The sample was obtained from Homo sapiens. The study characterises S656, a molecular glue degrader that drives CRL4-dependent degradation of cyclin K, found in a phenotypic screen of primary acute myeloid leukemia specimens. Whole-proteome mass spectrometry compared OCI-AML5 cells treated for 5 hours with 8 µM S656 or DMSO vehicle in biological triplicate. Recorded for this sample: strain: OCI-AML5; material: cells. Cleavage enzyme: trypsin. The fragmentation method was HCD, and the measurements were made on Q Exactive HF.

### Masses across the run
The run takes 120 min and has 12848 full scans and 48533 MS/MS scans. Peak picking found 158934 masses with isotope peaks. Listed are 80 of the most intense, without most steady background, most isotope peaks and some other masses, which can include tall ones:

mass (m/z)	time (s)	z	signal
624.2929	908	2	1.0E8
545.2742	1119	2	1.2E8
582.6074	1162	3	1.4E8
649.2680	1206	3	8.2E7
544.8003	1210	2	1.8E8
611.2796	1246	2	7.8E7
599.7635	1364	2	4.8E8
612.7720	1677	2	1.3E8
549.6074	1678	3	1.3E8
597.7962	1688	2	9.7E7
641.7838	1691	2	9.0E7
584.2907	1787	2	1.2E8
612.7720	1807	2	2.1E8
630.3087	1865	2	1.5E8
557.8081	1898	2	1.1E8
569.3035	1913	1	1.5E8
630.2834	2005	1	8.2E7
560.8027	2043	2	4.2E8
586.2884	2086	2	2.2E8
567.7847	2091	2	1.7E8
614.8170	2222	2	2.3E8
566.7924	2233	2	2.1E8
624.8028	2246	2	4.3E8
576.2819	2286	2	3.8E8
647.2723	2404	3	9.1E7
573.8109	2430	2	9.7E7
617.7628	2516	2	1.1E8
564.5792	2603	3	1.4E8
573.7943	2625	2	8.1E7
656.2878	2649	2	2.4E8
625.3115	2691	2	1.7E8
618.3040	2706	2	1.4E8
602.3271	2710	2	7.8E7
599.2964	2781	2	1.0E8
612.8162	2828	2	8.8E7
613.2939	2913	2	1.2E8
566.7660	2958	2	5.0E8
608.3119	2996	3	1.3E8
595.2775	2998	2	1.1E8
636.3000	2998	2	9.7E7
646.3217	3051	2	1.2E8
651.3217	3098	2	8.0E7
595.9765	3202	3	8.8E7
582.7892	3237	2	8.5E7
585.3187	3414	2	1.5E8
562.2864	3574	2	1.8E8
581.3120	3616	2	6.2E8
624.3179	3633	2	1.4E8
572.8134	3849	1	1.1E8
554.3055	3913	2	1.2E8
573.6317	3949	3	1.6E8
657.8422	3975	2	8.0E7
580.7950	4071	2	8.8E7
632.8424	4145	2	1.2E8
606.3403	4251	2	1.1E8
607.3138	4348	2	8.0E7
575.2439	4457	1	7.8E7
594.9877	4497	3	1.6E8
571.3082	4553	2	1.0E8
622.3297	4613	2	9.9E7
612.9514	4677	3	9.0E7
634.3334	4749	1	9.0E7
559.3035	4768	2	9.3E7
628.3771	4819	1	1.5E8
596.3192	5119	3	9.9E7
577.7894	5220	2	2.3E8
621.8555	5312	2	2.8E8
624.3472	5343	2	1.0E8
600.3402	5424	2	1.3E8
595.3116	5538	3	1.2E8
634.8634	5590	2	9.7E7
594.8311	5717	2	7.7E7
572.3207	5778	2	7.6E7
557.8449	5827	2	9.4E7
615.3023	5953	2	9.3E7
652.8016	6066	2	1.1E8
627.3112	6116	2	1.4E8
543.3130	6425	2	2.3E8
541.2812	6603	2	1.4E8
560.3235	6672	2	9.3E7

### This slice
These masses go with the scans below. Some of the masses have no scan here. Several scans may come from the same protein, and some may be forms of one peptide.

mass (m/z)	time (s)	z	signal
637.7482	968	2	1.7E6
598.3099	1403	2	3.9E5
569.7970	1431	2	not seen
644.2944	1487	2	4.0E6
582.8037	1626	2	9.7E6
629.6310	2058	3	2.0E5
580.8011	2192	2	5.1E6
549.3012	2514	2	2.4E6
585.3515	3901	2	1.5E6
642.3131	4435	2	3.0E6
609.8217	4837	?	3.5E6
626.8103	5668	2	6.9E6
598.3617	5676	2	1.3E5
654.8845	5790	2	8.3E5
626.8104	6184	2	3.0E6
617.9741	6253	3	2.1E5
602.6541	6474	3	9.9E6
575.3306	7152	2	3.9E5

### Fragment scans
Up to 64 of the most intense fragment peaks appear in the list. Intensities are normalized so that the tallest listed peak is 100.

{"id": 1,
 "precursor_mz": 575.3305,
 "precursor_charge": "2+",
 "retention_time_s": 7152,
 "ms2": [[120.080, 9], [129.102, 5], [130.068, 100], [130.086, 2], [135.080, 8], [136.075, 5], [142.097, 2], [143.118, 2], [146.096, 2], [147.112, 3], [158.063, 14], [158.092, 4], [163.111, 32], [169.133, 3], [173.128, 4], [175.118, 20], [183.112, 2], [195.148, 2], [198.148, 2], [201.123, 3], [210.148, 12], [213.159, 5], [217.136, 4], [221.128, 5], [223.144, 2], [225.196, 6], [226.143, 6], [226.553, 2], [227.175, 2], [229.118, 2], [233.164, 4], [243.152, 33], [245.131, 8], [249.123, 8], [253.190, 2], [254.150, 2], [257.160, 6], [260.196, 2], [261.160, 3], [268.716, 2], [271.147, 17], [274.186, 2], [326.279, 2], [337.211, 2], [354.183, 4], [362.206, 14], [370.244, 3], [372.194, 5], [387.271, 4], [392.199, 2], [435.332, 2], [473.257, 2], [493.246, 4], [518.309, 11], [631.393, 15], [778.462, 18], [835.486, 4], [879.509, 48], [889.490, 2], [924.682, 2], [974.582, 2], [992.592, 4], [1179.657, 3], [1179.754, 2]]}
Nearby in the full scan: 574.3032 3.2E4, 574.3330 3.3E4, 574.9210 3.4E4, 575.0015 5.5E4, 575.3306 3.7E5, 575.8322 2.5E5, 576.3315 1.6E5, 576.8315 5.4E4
Likeliest peptide: [+26.0157]-MLTFLMLVR
Reliability: 0.85
Also possible: none of these [0.15]
Source protein: Cullin-associated NEDD8-dissociated protein 1 (CAND1, Q86VP6)
Identified fragments: 120.08 = immonium F, 130.07 = a1, 158.06 = b1, 158.09 = y1-17, 175.12 = y1, 213.16 = int. LV, 217.14 = int. LM-28, 221.13 = int. TF-28, 233.16 = int. FL-28, 243.15 = a2, 245.13 = int. LM, 249.12 = int. TF, 257.16 = y2-17, 261.16 = int. FL, 271.15 = b2, 274.19 = y2, 354.18 = b3-18, 362.21 = int. LTF, 370.24 = y3-17, 372.19 = b3, 387.27 = y3, 392.20 = int. FLM, 493.25 = int. TFLM, 518.31 = y4, 631.39 = y5, 778.46 = y6, 879.51 = y7, 974.58 = y8-18, 992.59 = y8

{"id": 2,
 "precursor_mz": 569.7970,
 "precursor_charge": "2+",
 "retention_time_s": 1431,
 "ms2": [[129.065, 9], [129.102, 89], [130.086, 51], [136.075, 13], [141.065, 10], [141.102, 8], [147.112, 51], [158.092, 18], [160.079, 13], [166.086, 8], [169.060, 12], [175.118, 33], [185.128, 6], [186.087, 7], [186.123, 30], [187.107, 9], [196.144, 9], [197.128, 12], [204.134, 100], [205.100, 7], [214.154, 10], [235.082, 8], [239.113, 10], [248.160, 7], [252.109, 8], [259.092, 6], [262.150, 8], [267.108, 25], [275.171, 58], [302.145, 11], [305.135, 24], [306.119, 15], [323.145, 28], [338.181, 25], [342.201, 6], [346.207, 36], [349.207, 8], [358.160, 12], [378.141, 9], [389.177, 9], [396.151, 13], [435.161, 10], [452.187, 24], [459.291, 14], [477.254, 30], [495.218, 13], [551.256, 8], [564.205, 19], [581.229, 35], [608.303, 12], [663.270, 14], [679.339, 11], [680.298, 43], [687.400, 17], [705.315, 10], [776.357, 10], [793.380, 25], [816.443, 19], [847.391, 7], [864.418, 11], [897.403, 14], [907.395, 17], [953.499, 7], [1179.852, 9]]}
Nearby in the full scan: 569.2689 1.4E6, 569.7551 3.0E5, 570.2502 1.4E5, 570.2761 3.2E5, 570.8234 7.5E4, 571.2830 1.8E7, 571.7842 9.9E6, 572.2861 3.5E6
Likeliest peptide: ANHEEVLAAGK
Reliability: 0.98
Source protein: Purine nucleoside phosphorylase (PNP, P00491)
Identified fragments: 129.07 = int. AG, 129.10 = y1-18, 130.09 = y1-17, 147.11 = y1, 158.09 = a2, 169.06 = b2-17, 185.13 = int. LA, 186.09 = b2, 186.12 = y2-18, 187.11 = y2-17, 204.13 = y2, 239.11 = int. HE-28, 252.11 = int. NH, 259.09 = int. EE, 267.11 = int. HE, 275.17 = y3, 305.14 = b3-18, 306.12 = b3-17, 323.15 = b3, 342.20 = int. EVL, 346.21 = y4, 358.16 = int. EEV, 378.14 = int. HEE-18, 396.15 = int. HEE, 435.16 = b4-17, 452.19 = b4, 459.29 = y5, 477.25 = y9^2, 495.22 = int. HEEV, 564.21 = b5-17, 581.23 = b5, 663.27 = b6-17, 680.30 = b6, 687.40 = y7, 776.36 = b7-17, 793.38 = b7, 816.44 = y8, 847.39 = b8-17, 864.42 = b8, 953.50 = y9

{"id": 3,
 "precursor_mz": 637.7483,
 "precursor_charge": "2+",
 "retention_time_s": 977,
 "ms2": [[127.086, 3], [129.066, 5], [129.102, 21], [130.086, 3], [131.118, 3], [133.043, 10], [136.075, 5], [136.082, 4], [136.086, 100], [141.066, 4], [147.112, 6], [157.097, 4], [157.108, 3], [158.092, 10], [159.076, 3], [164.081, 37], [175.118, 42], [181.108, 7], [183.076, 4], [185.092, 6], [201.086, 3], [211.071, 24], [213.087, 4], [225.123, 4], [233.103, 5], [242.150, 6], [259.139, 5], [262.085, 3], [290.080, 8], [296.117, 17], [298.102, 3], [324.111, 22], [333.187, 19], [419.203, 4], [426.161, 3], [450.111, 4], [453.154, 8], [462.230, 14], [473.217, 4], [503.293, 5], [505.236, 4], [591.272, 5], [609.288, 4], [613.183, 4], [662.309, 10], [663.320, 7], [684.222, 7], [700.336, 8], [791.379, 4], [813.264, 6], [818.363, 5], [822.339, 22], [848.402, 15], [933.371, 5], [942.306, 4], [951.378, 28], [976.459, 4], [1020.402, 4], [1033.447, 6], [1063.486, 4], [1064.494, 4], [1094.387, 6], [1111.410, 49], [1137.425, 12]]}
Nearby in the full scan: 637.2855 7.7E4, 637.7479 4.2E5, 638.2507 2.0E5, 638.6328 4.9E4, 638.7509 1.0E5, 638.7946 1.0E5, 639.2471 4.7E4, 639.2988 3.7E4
Likeliest peptide: [+26.0157]-HC[+57.0215]EC[+57.0215]AEEGTR
Reliability: 0.85
Also possible: none of these [0.15]
Source protein: Cullin-associated NEDD8-dissociated protein 1 (CAND1, Q86VP6)
Identified fragments: 133.04 = immonium C(cam), 136.09 = a1, 141.07 = int. GT-18, 157.11 = y1-18, 158.09 = y1-17, 159.08 = int. GT, 164.08 = b1, 175.12 = y1, 183.08 = int. AE-18, 201.09 = int. AE, 259.14 = y2-17, 262.09 = int. C[+57.0215]E-28, 290.08 = int. C[+57.0215]E, 296.12 = a2, 324.11 = b2, 333.19 = y3, 450.11 = int. C[+57.0215]EC[+57.0215], 453.15 = b3, 462.23 = y4, 591.27 = y5, 613.18 = b4, 662.31 = y6, 684.22 = b5, 813.26 = b6, 822.34 = y7, 933.37 = y8-18, 942.31 = b7, 951.38 = y8, 1094.39 = y9-17, 1111.41 = y9

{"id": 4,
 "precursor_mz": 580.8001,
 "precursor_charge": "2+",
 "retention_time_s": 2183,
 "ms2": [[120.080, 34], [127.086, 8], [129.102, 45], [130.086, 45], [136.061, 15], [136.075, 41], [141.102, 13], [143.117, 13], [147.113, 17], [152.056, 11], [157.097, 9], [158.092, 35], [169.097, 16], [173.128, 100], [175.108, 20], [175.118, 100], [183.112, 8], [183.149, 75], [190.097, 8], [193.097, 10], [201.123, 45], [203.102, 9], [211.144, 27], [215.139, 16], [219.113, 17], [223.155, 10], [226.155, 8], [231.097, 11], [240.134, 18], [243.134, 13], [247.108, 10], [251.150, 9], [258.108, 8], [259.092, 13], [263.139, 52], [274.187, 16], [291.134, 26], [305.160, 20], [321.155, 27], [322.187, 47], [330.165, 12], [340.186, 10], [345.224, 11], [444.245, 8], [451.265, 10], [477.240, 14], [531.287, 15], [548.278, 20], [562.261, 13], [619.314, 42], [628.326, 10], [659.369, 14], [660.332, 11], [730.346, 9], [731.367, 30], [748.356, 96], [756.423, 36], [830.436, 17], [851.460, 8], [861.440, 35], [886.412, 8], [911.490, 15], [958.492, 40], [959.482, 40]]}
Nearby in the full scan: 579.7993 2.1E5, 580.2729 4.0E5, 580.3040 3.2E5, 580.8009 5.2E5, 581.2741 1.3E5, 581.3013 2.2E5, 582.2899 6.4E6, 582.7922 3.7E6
Likeliest peptide: no peptide assigned
Seems to contain ions of: TVEVAEGEAVR [z=2] - 175.12 = y1, 201.12 = b2, 274.19 = y2, 330.17 = b3, 345.22 = y3, 531.29 = y5, 660.33 = y6, 731.37 = y7, 830.44 = y8, 886.41 = b9, 959.48 = y9

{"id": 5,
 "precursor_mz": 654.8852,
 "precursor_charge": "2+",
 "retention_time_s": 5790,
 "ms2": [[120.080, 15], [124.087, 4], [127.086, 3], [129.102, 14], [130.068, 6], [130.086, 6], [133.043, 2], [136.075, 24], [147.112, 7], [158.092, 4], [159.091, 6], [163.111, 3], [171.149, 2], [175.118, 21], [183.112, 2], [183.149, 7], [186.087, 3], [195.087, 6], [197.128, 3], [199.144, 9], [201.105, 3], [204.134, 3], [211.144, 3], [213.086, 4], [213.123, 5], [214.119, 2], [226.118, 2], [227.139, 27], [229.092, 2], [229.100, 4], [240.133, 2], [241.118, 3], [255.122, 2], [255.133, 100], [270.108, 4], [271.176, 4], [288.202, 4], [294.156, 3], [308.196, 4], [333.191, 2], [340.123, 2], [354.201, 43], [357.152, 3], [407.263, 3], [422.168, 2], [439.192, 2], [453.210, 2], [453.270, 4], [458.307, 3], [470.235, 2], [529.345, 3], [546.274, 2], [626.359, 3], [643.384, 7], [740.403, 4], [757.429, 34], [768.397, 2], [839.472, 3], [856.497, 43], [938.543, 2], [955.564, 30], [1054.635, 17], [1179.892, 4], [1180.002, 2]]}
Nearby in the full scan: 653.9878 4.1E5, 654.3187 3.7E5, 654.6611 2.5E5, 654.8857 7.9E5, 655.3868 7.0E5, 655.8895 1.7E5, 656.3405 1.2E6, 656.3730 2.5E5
Likeliest peptide: [+26.0157]-IDVVVNNAGILR
Reliability: 0.90
Source protein: Peroxisomal multifunctional enzyme type 2 (HSD17B4, P51659)
Identified fragments: 158.09 = y1-17, 171.15 = int. VV-28, 175.12 = y1, 186.09 = int. NA, 199.14 = int. VV, 214.12 = int. VN, 227.14 = a2, 229.09 = int. NN, 255.13 = b2, 271.18 = y2-17, 288.20 = y2, 354.20 = b3, 357.15 = int. NNAG, 453.27 = b4, 458.31 = y4, 529.35 = y5, 626.36 = y6-17, 643.38 = y6, 740.40 = y7-17, 757.43 = y7, 839.47 = y8-17, 856.50 = y8, 938.54 = y9-17, 955.56 = y9, 1054.64 = y10

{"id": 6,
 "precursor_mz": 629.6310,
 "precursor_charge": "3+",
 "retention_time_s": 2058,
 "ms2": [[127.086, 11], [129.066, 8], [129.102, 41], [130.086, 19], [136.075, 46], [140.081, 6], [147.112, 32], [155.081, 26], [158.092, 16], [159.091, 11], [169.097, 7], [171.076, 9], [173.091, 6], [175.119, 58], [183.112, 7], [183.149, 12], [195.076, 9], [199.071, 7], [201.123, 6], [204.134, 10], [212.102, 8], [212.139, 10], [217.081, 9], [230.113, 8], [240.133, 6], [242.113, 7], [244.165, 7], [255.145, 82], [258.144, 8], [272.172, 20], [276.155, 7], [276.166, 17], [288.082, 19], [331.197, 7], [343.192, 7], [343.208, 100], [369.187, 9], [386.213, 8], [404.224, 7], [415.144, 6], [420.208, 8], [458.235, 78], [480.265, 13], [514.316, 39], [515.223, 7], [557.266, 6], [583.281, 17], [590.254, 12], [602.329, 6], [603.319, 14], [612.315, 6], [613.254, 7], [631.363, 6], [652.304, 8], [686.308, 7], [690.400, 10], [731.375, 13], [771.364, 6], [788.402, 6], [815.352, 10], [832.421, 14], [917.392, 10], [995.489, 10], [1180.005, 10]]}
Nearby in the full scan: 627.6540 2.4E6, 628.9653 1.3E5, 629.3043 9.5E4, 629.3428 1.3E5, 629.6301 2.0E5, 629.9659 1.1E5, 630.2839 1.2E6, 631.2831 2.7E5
Likeliest peptide: [+26.0157]-LRDGDSTSTLEEHSEGK
Reliability: 0.35
Also possible: none of these [0.65]
Source protein: Huntingtin (HTT, P42858), if the peptide is right
Identified fragments: 129.10 = y1-18, 130.09 = y1-17, 147.11 = y1, 204.13 = y2, 420.21 = y4, 557.27 = y5, 583.28 = b5, 652.30 = b6-18, 686.31 = y6, 771.36 = b7, 815.35 = y7

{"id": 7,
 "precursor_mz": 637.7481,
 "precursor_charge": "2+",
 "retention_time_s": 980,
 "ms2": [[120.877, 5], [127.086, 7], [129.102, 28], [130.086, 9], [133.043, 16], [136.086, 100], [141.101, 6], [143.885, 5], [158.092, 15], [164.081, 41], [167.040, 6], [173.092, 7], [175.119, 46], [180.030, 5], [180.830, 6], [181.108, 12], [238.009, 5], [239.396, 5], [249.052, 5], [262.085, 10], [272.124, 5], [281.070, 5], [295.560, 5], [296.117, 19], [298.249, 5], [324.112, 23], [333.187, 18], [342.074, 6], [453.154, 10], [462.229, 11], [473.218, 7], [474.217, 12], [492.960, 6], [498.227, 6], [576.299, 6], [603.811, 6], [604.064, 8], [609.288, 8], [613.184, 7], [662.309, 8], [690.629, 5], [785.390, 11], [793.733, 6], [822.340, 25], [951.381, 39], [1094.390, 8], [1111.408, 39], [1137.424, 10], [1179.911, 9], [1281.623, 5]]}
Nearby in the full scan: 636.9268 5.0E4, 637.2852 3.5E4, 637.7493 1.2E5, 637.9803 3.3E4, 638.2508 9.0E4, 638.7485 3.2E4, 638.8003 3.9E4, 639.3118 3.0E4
The same precursor as scan 3 and at about the same time. Recurring here: scan 3's b4, y1, y3, y4, y6, y7, y8 and y9.
Likeliest peptide: [+26.0157]-HC[+57.0215]EC[+57.0215]AEEGTR
Reliability: 0.90
Source protein: Cullin-associated NEDD8-dissociated protein 1 (CAND1, Q86VP6)
Identified fragments: 133.04 = immonium C(cam), 136.09 = a1, 158.09 = y1-17, 164.08 = b1, 175.12 = y1, 296.12 = a2, 324.11 = b2, 333.19 = y3, 453.15 = b3, 462.23 = y4, 613.18 = b4, 662.31 = y6, 822.34 = y7, 951.38 = y8, 1094.39 = y9-17, 1111.41 = y9

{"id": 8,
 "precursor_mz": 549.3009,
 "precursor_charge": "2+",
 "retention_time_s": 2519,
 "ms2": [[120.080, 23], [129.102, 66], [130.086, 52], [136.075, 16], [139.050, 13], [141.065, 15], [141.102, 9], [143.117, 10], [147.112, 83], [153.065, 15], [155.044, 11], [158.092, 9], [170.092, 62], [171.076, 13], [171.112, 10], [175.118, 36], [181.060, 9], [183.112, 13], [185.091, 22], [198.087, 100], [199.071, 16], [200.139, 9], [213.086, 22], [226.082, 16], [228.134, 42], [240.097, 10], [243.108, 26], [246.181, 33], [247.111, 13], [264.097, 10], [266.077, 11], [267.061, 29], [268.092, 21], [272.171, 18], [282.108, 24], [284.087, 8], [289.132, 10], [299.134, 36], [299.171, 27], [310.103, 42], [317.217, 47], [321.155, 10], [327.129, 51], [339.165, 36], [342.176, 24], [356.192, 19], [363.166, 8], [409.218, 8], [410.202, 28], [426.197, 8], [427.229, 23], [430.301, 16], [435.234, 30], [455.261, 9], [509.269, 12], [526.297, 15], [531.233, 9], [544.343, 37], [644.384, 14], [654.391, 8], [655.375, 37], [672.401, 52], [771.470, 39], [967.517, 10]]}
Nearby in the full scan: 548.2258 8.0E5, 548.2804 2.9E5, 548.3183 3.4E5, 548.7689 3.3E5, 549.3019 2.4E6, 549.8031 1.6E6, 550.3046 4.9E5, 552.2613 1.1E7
Likeliest peptide: [+26.0157]-NGEVQNLAVK
Reliability: 0.85
Also possible: none of these [0.15]
Source protein: Cullin-associated NEDD8-dissociated protein 1 (CAND1, Q86VP6) (or a close relative)
Identified fragments: 129.10 = y1-18, 130.09 = y1-17, 141.07 = b1, 143.12 = int. AV-28, 147.11 = y1, 170.09 = a2, 171.11 = int. AV, 181.06 = b2-17, 198.09 = b2, 200.14 = int. VQ-28, 228.13 = int. VQ, 243.11 = int. QN, 246.18 = y2, 299.13 = a3, 299.17 = int. NLA, 310.10 = b3-17, 317.22 = y3, 327.13 = b3, 342.18 = int. VQN, 356.19 = int. QNL, 426.20 = b4, 427.23 = int. QNLA, 430.30 = y4, 455.26 = int. VQNL, 544.34 = y5, 655.38 = y6-17, 672.40 = y6, 771.47 = y7

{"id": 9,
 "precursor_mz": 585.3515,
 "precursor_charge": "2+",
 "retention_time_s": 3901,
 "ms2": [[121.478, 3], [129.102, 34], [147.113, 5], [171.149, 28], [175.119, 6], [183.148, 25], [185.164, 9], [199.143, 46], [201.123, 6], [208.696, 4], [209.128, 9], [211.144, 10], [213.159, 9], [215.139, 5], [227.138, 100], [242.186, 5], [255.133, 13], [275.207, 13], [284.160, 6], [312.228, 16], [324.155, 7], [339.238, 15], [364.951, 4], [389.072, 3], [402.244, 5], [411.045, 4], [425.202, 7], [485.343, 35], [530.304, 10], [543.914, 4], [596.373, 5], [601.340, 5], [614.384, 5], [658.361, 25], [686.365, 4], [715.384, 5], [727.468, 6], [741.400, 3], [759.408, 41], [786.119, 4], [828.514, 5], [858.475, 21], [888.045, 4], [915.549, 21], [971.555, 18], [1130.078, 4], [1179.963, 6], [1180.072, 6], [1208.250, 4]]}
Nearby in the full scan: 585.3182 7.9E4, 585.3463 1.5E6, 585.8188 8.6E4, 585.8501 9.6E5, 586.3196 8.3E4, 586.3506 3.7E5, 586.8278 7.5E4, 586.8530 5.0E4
Likeliest peptide: VVLVTGAGAGLGR
Reliability: 0.99
Source protein: Peroxisomal multifunctional enzyme type 2 (HSD17B4, P51659)
Identified fragments: 171.15 = a2, 175.12 = y1, 199.14 = b2, 312.23 = b3, 402.24 = y4, 530.30 = y6, 601.34 = y7, 658.36 = y8, 741.40 = y9-18, 759.41 = y9, 858.48 = y10, 971.56 = y11

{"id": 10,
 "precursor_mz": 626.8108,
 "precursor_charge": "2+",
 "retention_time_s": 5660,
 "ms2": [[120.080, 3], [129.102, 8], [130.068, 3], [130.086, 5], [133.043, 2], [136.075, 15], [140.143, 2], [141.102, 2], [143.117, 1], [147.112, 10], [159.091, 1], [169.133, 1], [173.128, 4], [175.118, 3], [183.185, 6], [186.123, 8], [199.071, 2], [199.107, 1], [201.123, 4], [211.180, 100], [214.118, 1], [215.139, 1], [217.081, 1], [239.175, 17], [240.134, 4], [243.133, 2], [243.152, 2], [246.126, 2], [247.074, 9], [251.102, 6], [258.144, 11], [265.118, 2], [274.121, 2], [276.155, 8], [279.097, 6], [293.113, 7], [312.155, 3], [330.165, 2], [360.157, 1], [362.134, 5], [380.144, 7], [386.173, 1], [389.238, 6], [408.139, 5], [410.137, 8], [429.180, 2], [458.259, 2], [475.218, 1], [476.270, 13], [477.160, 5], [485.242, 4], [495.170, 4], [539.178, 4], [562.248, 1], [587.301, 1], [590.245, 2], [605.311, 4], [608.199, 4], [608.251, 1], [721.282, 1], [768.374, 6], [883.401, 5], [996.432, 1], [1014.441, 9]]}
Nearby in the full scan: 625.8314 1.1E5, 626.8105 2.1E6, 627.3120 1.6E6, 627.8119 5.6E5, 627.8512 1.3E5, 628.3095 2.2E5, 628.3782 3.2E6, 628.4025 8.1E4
Likeliest peptide: [+26.0157]-VIMDYESLEK
Reliability: 0.85
Also possible: none of these [0.15]
Source protein: Purine nucleoside phosphorylase (PNP, P00491)
Identified fragments: 129.10 = y1-18, 130.09 = y1-17, 136.08 = immonium Y, 147.11 = y1, 173.13 = int. SL-28, 199.07 = int. ES-18, 201.12 = int. SL, 211.18 = a2, 215.14 = int. LE-28, 217.08 = int. ES, 239.18 = b2, 243.13 = int. LE, 247.07 = int. MD, 251.10 = int. DY-28, 258.14 = y2-18, 265.12 = int. YE-28, 276.16 = y2, 279.10 = int. DY, 293.11 = int. YE, 312.16 = int. ESL-18, 330.17 = int. ESL, 360.16 = int. IMD, 362.13 = int. YES-18, 380.14 = int. YES, 389.24 = y3, 408.14 = int. DYE, 410.14 = int. MDY, 458.26 = y4-18, 476.27 = y4, 485.24 = b4, 495.17 = int. DYES, 539.18 = int. MDYE, 587.30 = y5-18, 605.31 = y5, 768.37 = y6, 883.40 = y7, 996.43 = y8-18, 1014.44 = y8

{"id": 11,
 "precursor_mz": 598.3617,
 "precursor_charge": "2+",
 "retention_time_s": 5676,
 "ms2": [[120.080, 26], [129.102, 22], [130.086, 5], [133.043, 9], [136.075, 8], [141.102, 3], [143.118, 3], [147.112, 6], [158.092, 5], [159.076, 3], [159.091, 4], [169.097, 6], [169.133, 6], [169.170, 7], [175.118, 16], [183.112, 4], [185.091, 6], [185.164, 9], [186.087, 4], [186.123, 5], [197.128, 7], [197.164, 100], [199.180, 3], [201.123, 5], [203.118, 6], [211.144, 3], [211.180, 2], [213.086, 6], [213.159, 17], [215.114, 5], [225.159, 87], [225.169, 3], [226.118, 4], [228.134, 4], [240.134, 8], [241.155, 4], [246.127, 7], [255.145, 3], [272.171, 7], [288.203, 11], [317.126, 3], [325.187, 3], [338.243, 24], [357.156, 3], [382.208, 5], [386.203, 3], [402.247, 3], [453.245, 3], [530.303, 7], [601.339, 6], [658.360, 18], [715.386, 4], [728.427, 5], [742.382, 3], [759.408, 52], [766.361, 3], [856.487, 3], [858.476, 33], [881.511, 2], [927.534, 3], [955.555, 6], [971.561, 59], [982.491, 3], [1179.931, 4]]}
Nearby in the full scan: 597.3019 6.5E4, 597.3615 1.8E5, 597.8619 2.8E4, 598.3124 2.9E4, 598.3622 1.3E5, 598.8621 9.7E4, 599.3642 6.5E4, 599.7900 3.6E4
Compared with scan 9, this peptide measures about 26.02 Da heavier. Recurring here: scan 9's y1, y4, y6, y7, y8, y9, y10 and y11. Shifted by that mass: that scan's b2 to 225.16, b3 to 338.24.
Likeliest peptide: [+26.0157]-VVLVTGAGAGLGR
Reliability: 0.80
Also possible: none of these [0.20]
Source protein: Peroxisomal multifunctional enzyme type 2 (HSD17B4, P51659), if the peptide is right
Identified fragments: 158.09 = y1-17, 159.08 = int. TG, 175.12 = y1, 183.11 = int. VT-18, 185.16 = int. VL-28, 186.09 = int. GAG, 197.16 = a2, 201.12 = int. VT, 213.16 = int. VL, 215.11 = y2-17, 225.16 = b2, 228.13 = int. GLG, 338.24 = b3, 402.25 = y4, 530.30 = y6, 601.34 = y7, 658.36 = y8, 742.38 = y9-17, 759.41 = y9, 858.48 = y10, 971.56 = y11

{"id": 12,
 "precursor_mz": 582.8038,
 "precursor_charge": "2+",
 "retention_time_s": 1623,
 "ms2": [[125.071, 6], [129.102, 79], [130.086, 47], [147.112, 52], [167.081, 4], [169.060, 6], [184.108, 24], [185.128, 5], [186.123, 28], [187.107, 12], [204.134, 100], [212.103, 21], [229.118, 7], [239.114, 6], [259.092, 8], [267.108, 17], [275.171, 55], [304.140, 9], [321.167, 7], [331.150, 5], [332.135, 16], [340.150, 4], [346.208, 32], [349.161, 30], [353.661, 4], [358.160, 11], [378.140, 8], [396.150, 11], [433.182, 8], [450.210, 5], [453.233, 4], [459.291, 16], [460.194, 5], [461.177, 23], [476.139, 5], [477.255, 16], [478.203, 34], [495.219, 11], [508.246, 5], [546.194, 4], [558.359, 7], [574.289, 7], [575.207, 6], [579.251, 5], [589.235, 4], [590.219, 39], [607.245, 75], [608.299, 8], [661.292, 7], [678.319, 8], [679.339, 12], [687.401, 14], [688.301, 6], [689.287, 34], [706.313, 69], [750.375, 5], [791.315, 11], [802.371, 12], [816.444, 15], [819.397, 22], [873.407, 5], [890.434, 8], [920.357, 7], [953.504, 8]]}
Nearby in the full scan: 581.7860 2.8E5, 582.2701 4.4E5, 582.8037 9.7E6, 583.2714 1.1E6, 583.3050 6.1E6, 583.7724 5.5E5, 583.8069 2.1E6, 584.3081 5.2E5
Compared with scan 2, this peptide measures about 26.01 Da heavier. Recurring here: scan 2's y2, y3, y4, y5, y7, y8, y9 and y9^2. Moved by the same mass: that scan's b2 to 212.10, b3 to 349.16, b4 to 478.20, b5 to 607.25, b6 to 706.31.
Likeliest peptide: [+26.0157]-ANHEEVLAAGK
Reliability: 0.90
Source protein: Purine nucleoside phosphorylase (PNP, P00491)
Identified fragments: 129.10 = y1-18, 130.09 = y1-17, 147.11 = y1, 184.11 = a2, 185.13 = int. LA, 186.12 = y2-18, 187.11 = y2-17, 204.13 = y2, 212.10 = b2, 229.12 = int. EV, 239.11 = int. HE-28, 259.09 = int. EE, 267.11 = int. HE, 275.17 = y3, 321.17 = a3, 331.15 = b3-18, 332.14 = b3-17, 340.15 = int. EEV-18, 346.21 = y4, 349.16 = b3, 353.66 = b6^2, 358.16 = int. EEV, 378.14 = int. HEE-18, 396.15 = int. HEE, 450.21 = a4, 459.29 = y5, 460.19 = b4-18, 461.18 = b4-17, 477.26 = y9^2, 478.20 = b4, 495.22 = int. HEEV, 558.36 = y6, 574.29 = precursor-17^2, 579.25 = a5, 589.24 = b5-18, 590.22 = b5-17, 607.25 = b5, 678.32 = a6, 687.40 = y7, 688.30 = b6-18, 689.29 = b6-17, 706.31 = b6, 802.37 = b7-17, 816.44 = y8, 819.40 = b7, 873.41 = b8-17, 890.43 = b8, 953.50 = y9

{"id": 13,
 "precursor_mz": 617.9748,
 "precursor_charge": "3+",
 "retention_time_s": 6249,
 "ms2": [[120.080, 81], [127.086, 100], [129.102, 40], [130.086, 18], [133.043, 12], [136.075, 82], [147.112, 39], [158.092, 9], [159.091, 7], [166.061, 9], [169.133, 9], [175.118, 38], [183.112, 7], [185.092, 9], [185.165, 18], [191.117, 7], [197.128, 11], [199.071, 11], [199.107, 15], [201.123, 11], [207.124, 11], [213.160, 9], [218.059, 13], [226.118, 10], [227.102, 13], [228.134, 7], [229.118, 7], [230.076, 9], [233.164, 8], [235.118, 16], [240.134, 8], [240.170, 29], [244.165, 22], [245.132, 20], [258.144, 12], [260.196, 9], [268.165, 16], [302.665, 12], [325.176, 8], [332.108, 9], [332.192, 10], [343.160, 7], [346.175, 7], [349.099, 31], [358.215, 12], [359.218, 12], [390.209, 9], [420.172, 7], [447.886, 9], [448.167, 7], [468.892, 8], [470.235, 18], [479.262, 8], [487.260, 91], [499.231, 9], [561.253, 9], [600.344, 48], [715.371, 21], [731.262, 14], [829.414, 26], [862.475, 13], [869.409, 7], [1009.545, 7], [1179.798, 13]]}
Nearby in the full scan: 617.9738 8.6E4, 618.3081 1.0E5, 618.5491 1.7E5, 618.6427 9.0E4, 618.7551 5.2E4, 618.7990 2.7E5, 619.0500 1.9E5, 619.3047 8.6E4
Likeliest peptide: LVC[+57.0215]GMVSYLNDLPSQR
Reliability: 0.99
Source protein: Peroxisomal acyl-coenzyme A oxidase 1 (ACOX1, Q15067)
Identified fragments: 133.04 = immonium C(cam), 136.08 = immonium Y, 158.09 = y1-17, 175.12 = y1, 185.17 = a2, 213.16 = b2, 343.16 = int. LND, 349.10 = int. C[+57.0215]GM, 390.21 = y3, 448.17 = int. VC[+57.0215]GM, 470.24 = y4-17, 487.26 = y4, 561.25 = b5, 600.34 = y5, 715.37 = y6, 829.41 = y7

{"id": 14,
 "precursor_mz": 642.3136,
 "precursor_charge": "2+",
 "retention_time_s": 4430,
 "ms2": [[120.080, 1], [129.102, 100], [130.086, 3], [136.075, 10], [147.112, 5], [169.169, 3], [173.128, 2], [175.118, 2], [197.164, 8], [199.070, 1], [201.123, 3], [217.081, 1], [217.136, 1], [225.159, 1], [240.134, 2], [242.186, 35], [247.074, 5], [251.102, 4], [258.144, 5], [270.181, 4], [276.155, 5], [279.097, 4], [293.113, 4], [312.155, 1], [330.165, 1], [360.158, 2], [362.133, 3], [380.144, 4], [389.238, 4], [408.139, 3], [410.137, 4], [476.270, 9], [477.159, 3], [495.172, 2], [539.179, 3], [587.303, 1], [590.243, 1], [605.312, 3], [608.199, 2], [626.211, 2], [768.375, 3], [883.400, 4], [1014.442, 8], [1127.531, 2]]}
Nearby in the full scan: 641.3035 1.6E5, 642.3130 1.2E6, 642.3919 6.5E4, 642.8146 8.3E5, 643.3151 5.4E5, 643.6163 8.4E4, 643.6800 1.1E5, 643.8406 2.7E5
Against scan 10, the neutral mass is about 31.01 Da heavier. Shared peaks include scan 10's y1, y2, y3, y4, y5, y6, y7 and y8. Moved by the same mass: that scan's b2 to 270.18.
Likeliest peptide: [+57.0215]-VIMDYESLEK
Reliability: 0.90
Source protein: Purine nucleoside phosphorylase (PNP, P00491)
Identified fragments: 129.10 = a1, 130.09 = y1-17, 136.08 = immonium Y, 147.11 = y1, 173.13 = int. SL-28, 199.07 = int. ES-18, 201.12 = int. SL, 217.08 = int. ES, 242.19 = a2, 247.07 = int. MD, 251.10 = int. DY-28, 258.14 = y2-18, 270.18 = b2, 276.16 = y2, 279.10 = int. DY, 293.11 = int. YE, 312.16 = int. ESL-18, 330.17 = int. ESL, 360.16 = int. IMD, 362.13 = int. YES-18, 380.14 = int. YES, 389.24 = y3, 408.14 = int. DYE, 410.14 = int. MDY, 476.27 = y4, 495.17 = int. DYES, 539.18 = int. MDYE, 587.30 = y5-18, 605.31 = y5, 768.38 = y6, 883.40 = y7, 1014.44 = y8, 1127.53 = y9

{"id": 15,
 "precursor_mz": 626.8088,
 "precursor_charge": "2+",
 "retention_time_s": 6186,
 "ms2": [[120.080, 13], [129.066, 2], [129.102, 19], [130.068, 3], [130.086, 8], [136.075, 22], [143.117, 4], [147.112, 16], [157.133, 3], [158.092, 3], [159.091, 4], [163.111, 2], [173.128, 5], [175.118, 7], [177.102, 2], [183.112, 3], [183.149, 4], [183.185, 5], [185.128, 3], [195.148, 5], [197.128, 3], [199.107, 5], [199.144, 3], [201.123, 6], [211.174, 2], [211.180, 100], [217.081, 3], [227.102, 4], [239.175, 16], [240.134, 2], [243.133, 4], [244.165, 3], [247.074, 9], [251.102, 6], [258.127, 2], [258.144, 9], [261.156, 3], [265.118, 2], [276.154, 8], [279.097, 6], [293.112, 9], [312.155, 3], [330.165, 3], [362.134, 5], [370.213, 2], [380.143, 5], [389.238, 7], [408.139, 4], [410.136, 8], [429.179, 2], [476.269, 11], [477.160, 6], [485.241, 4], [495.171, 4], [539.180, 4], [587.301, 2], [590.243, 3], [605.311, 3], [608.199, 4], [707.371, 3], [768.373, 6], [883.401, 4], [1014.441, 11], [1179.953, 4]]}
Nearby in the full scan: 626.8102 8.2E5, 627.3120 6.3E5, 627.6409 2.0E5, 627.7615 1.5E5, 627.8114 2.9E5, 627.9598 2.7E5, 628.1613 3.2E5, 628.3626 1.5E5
Same precursor as scan 10, but 9 min later. Shared peaks include scan 10's y1, y2, y3, y4, y5, y6, y7 and y8.
Likeliest peptide: [+26.0157]-VIMDYESLEK
Reliability: 0.85
Also possible: none of these [0.15]
Source protein: Purine nucleoside phosphorylase (PNP, P00491)
Identified fragments: 129.10 = y1-18, 130.09 = y1-17, 136.08 = immonium Y, 147.11 = y1, 173.13 = int. SL-28, 183.11 = int. SL-18, 201.12 = int. SL, 211.18 = a2, 217.08 = int. ES, 239.18 = b2, 243.13 = int. LE, 247.07 = int. MD, 251.10 = int. DY-28, 258.14 = y2-18, 265.12 = int. YE-28, 276.15 = y2, 279.10 = int. DY, 293.11 = int. YE, 312.16 = int. ESL-18, 330.17 = int. ESL, 362.13 = int. YES-18, 370.21 = b3, 380.14 = int. YES, 389.24 = y3, 408.14 = int. DYE, 410.14 = int. MDY, 476.27 = y4, 485.24 = b4, 495.17 = int. DYES, 539.18 = int. MDYE, 587.30 = y5-18, 605.31 = y5, 768.37 = y6, 883.40 = y7, 1014.44 = y8

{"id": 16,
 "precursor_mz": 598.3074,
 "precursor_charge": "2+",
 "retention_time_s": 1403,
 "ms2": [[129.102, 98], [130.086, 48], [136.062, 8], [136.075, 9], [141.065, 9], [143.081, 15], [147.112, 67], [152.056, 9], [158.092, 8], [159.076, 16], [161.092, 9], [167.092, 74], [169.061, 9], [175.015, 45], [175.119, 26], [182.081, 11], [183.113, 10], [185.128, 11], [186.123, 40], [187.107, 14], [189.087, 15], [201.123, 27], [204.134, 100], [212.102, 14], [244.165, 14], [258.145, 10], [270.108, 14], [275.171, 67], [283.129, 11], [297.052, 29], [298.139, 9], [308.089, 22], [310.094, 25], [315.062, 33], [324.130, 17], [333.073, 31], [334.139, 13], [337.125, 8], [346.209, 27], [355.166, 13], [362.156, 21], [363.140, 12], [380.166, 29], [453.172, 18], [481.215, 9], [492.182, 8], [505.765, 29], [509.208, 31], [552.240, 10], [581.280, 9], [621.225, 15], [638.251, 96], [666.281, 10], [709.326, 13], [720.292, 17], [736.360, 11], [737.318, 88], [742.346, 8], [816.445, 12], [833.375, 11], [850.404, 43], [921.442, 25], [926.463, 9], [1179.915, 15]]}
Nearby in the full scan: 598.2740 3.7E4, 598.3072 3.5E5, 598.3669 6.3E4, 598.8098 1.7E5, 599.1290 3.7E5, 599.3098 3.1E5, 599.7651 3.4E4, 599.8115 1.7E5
Compared with scan 2, this peptide measures about 57.02 Da heavier. Shared peaks include that scan's y1, y2, y3, y4 and y8. Moved by the same mass: scan 2's b3 to 380.17, b4 to 509.21, b5 to 638.25, b6 to 737.32, b7 to 850.40.
Likeliest peptide: ANH[+57.0215]EEVLAAGK
Reliability: 0.70
Also possible: none of these [0.30]
Source protein: Purine nucleoside phosphorylase (PNP, P00491), if the peptide is right
Identified fragments: 129.10 = y1-18, 130.09 = y1-17, 143.08 = int. AA, 147.11 = y1, 158.09 = a2, 169.06 = b2-17, 185.13 = int. LA, 186.12 = y2-18, 187.11 = y2-17, 204.13 = y2, 258.15 = y3-17, 275.17 = y3, 324.13 = int. H[+57.0215]E, 346.21 = y4, 362.16 = b3-18, 363.14 = b3-17, 380.17 = b3, 453.17 = int. H[+57.0215]EE, 481.22 = a4, 492.18 = b4-17, 505.77 = y9^2, 509.21 = b4, 552.24 = int. H[+57.0215]EEV, 621.23 = b5-17, 638.25 = b5, 709.33 = a6, 720.29 = b6-17, 737.32 = b6, 816.45 = y8, 833.38 = b7-17, 850.40 = b7, 921.44 = b8

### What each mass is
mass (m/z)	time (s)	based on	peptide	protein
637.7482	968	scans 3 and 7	[+26.0157]-HC[+57.0215]EC[+57.0215]AEEGTR	CAND1
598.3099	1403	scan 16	ANH[+57.0215]EEVLAAGK (uncertain)	PNP, if the peptide is right
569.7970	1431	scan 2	ANHEEVLAAGK	PNP
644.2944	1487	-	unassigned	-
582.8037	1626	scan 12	[+26.0157]-ANHEEVLAAGK	PNP
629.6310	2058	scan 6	[+26.0157]-LRDGDSTSTLEEHSEGK (only a guess)	HTT, if the peptide is right
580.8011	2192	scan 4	unassigned	-
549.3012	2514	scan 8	[+26.0157]-NGEVQNLAVK	CAND1 (or a close relative)
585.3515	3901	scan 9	VVLVTGAGAGLGR	HSD17B4
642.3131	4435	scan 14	[+57.0215]-VIMDYESLEK	PNP
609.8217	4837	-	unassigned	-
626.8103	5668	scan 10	[+26.0157]-VIMDYESLEK	PNP
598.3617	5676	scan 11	[+26.0157]-VVLVTGAGAGLGR (uncertain)	HSD17B4, if the peptide is right
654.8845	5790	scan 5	[+26.0157]-IDVVVNNAGILR	HSD17B4
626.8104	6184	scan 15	[+26.0157]-VIMDYESLEK	PNP
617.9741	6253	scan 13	LVC[+57.0215]GMVSYLNDLPSQR	ACOX1
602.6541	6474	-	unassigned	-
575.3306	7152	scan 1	[+26.0157]-MLTFLMLVR	CAND1

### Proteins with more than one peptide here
- Scans 1, 3, 7 and 8: 3 peptides of Cullin-associated NEDD8-dissociated protein 1 (CAND1, Q86VP6). These scans cover residues 61-70, 939-948 and 1121-1129 of its 1230 residues. 1 of the peptides could also come from a close relative.
- Scans 2, 10, 12, 14 and 15: 2 peptides of Purine nucleoside phosphorylase (PNP, P00491). These scans cover residues 245-265 of its 289 residues. Scan 16 may belong here too.
- Scans 5 and 9: 2 peptides of Peroxisomal multifunctional enzyme type 2 (HSD17B4, P51659). These scans cover residues 11-23 and 93-104 of its 736 residues. Scan 11 may belong here too.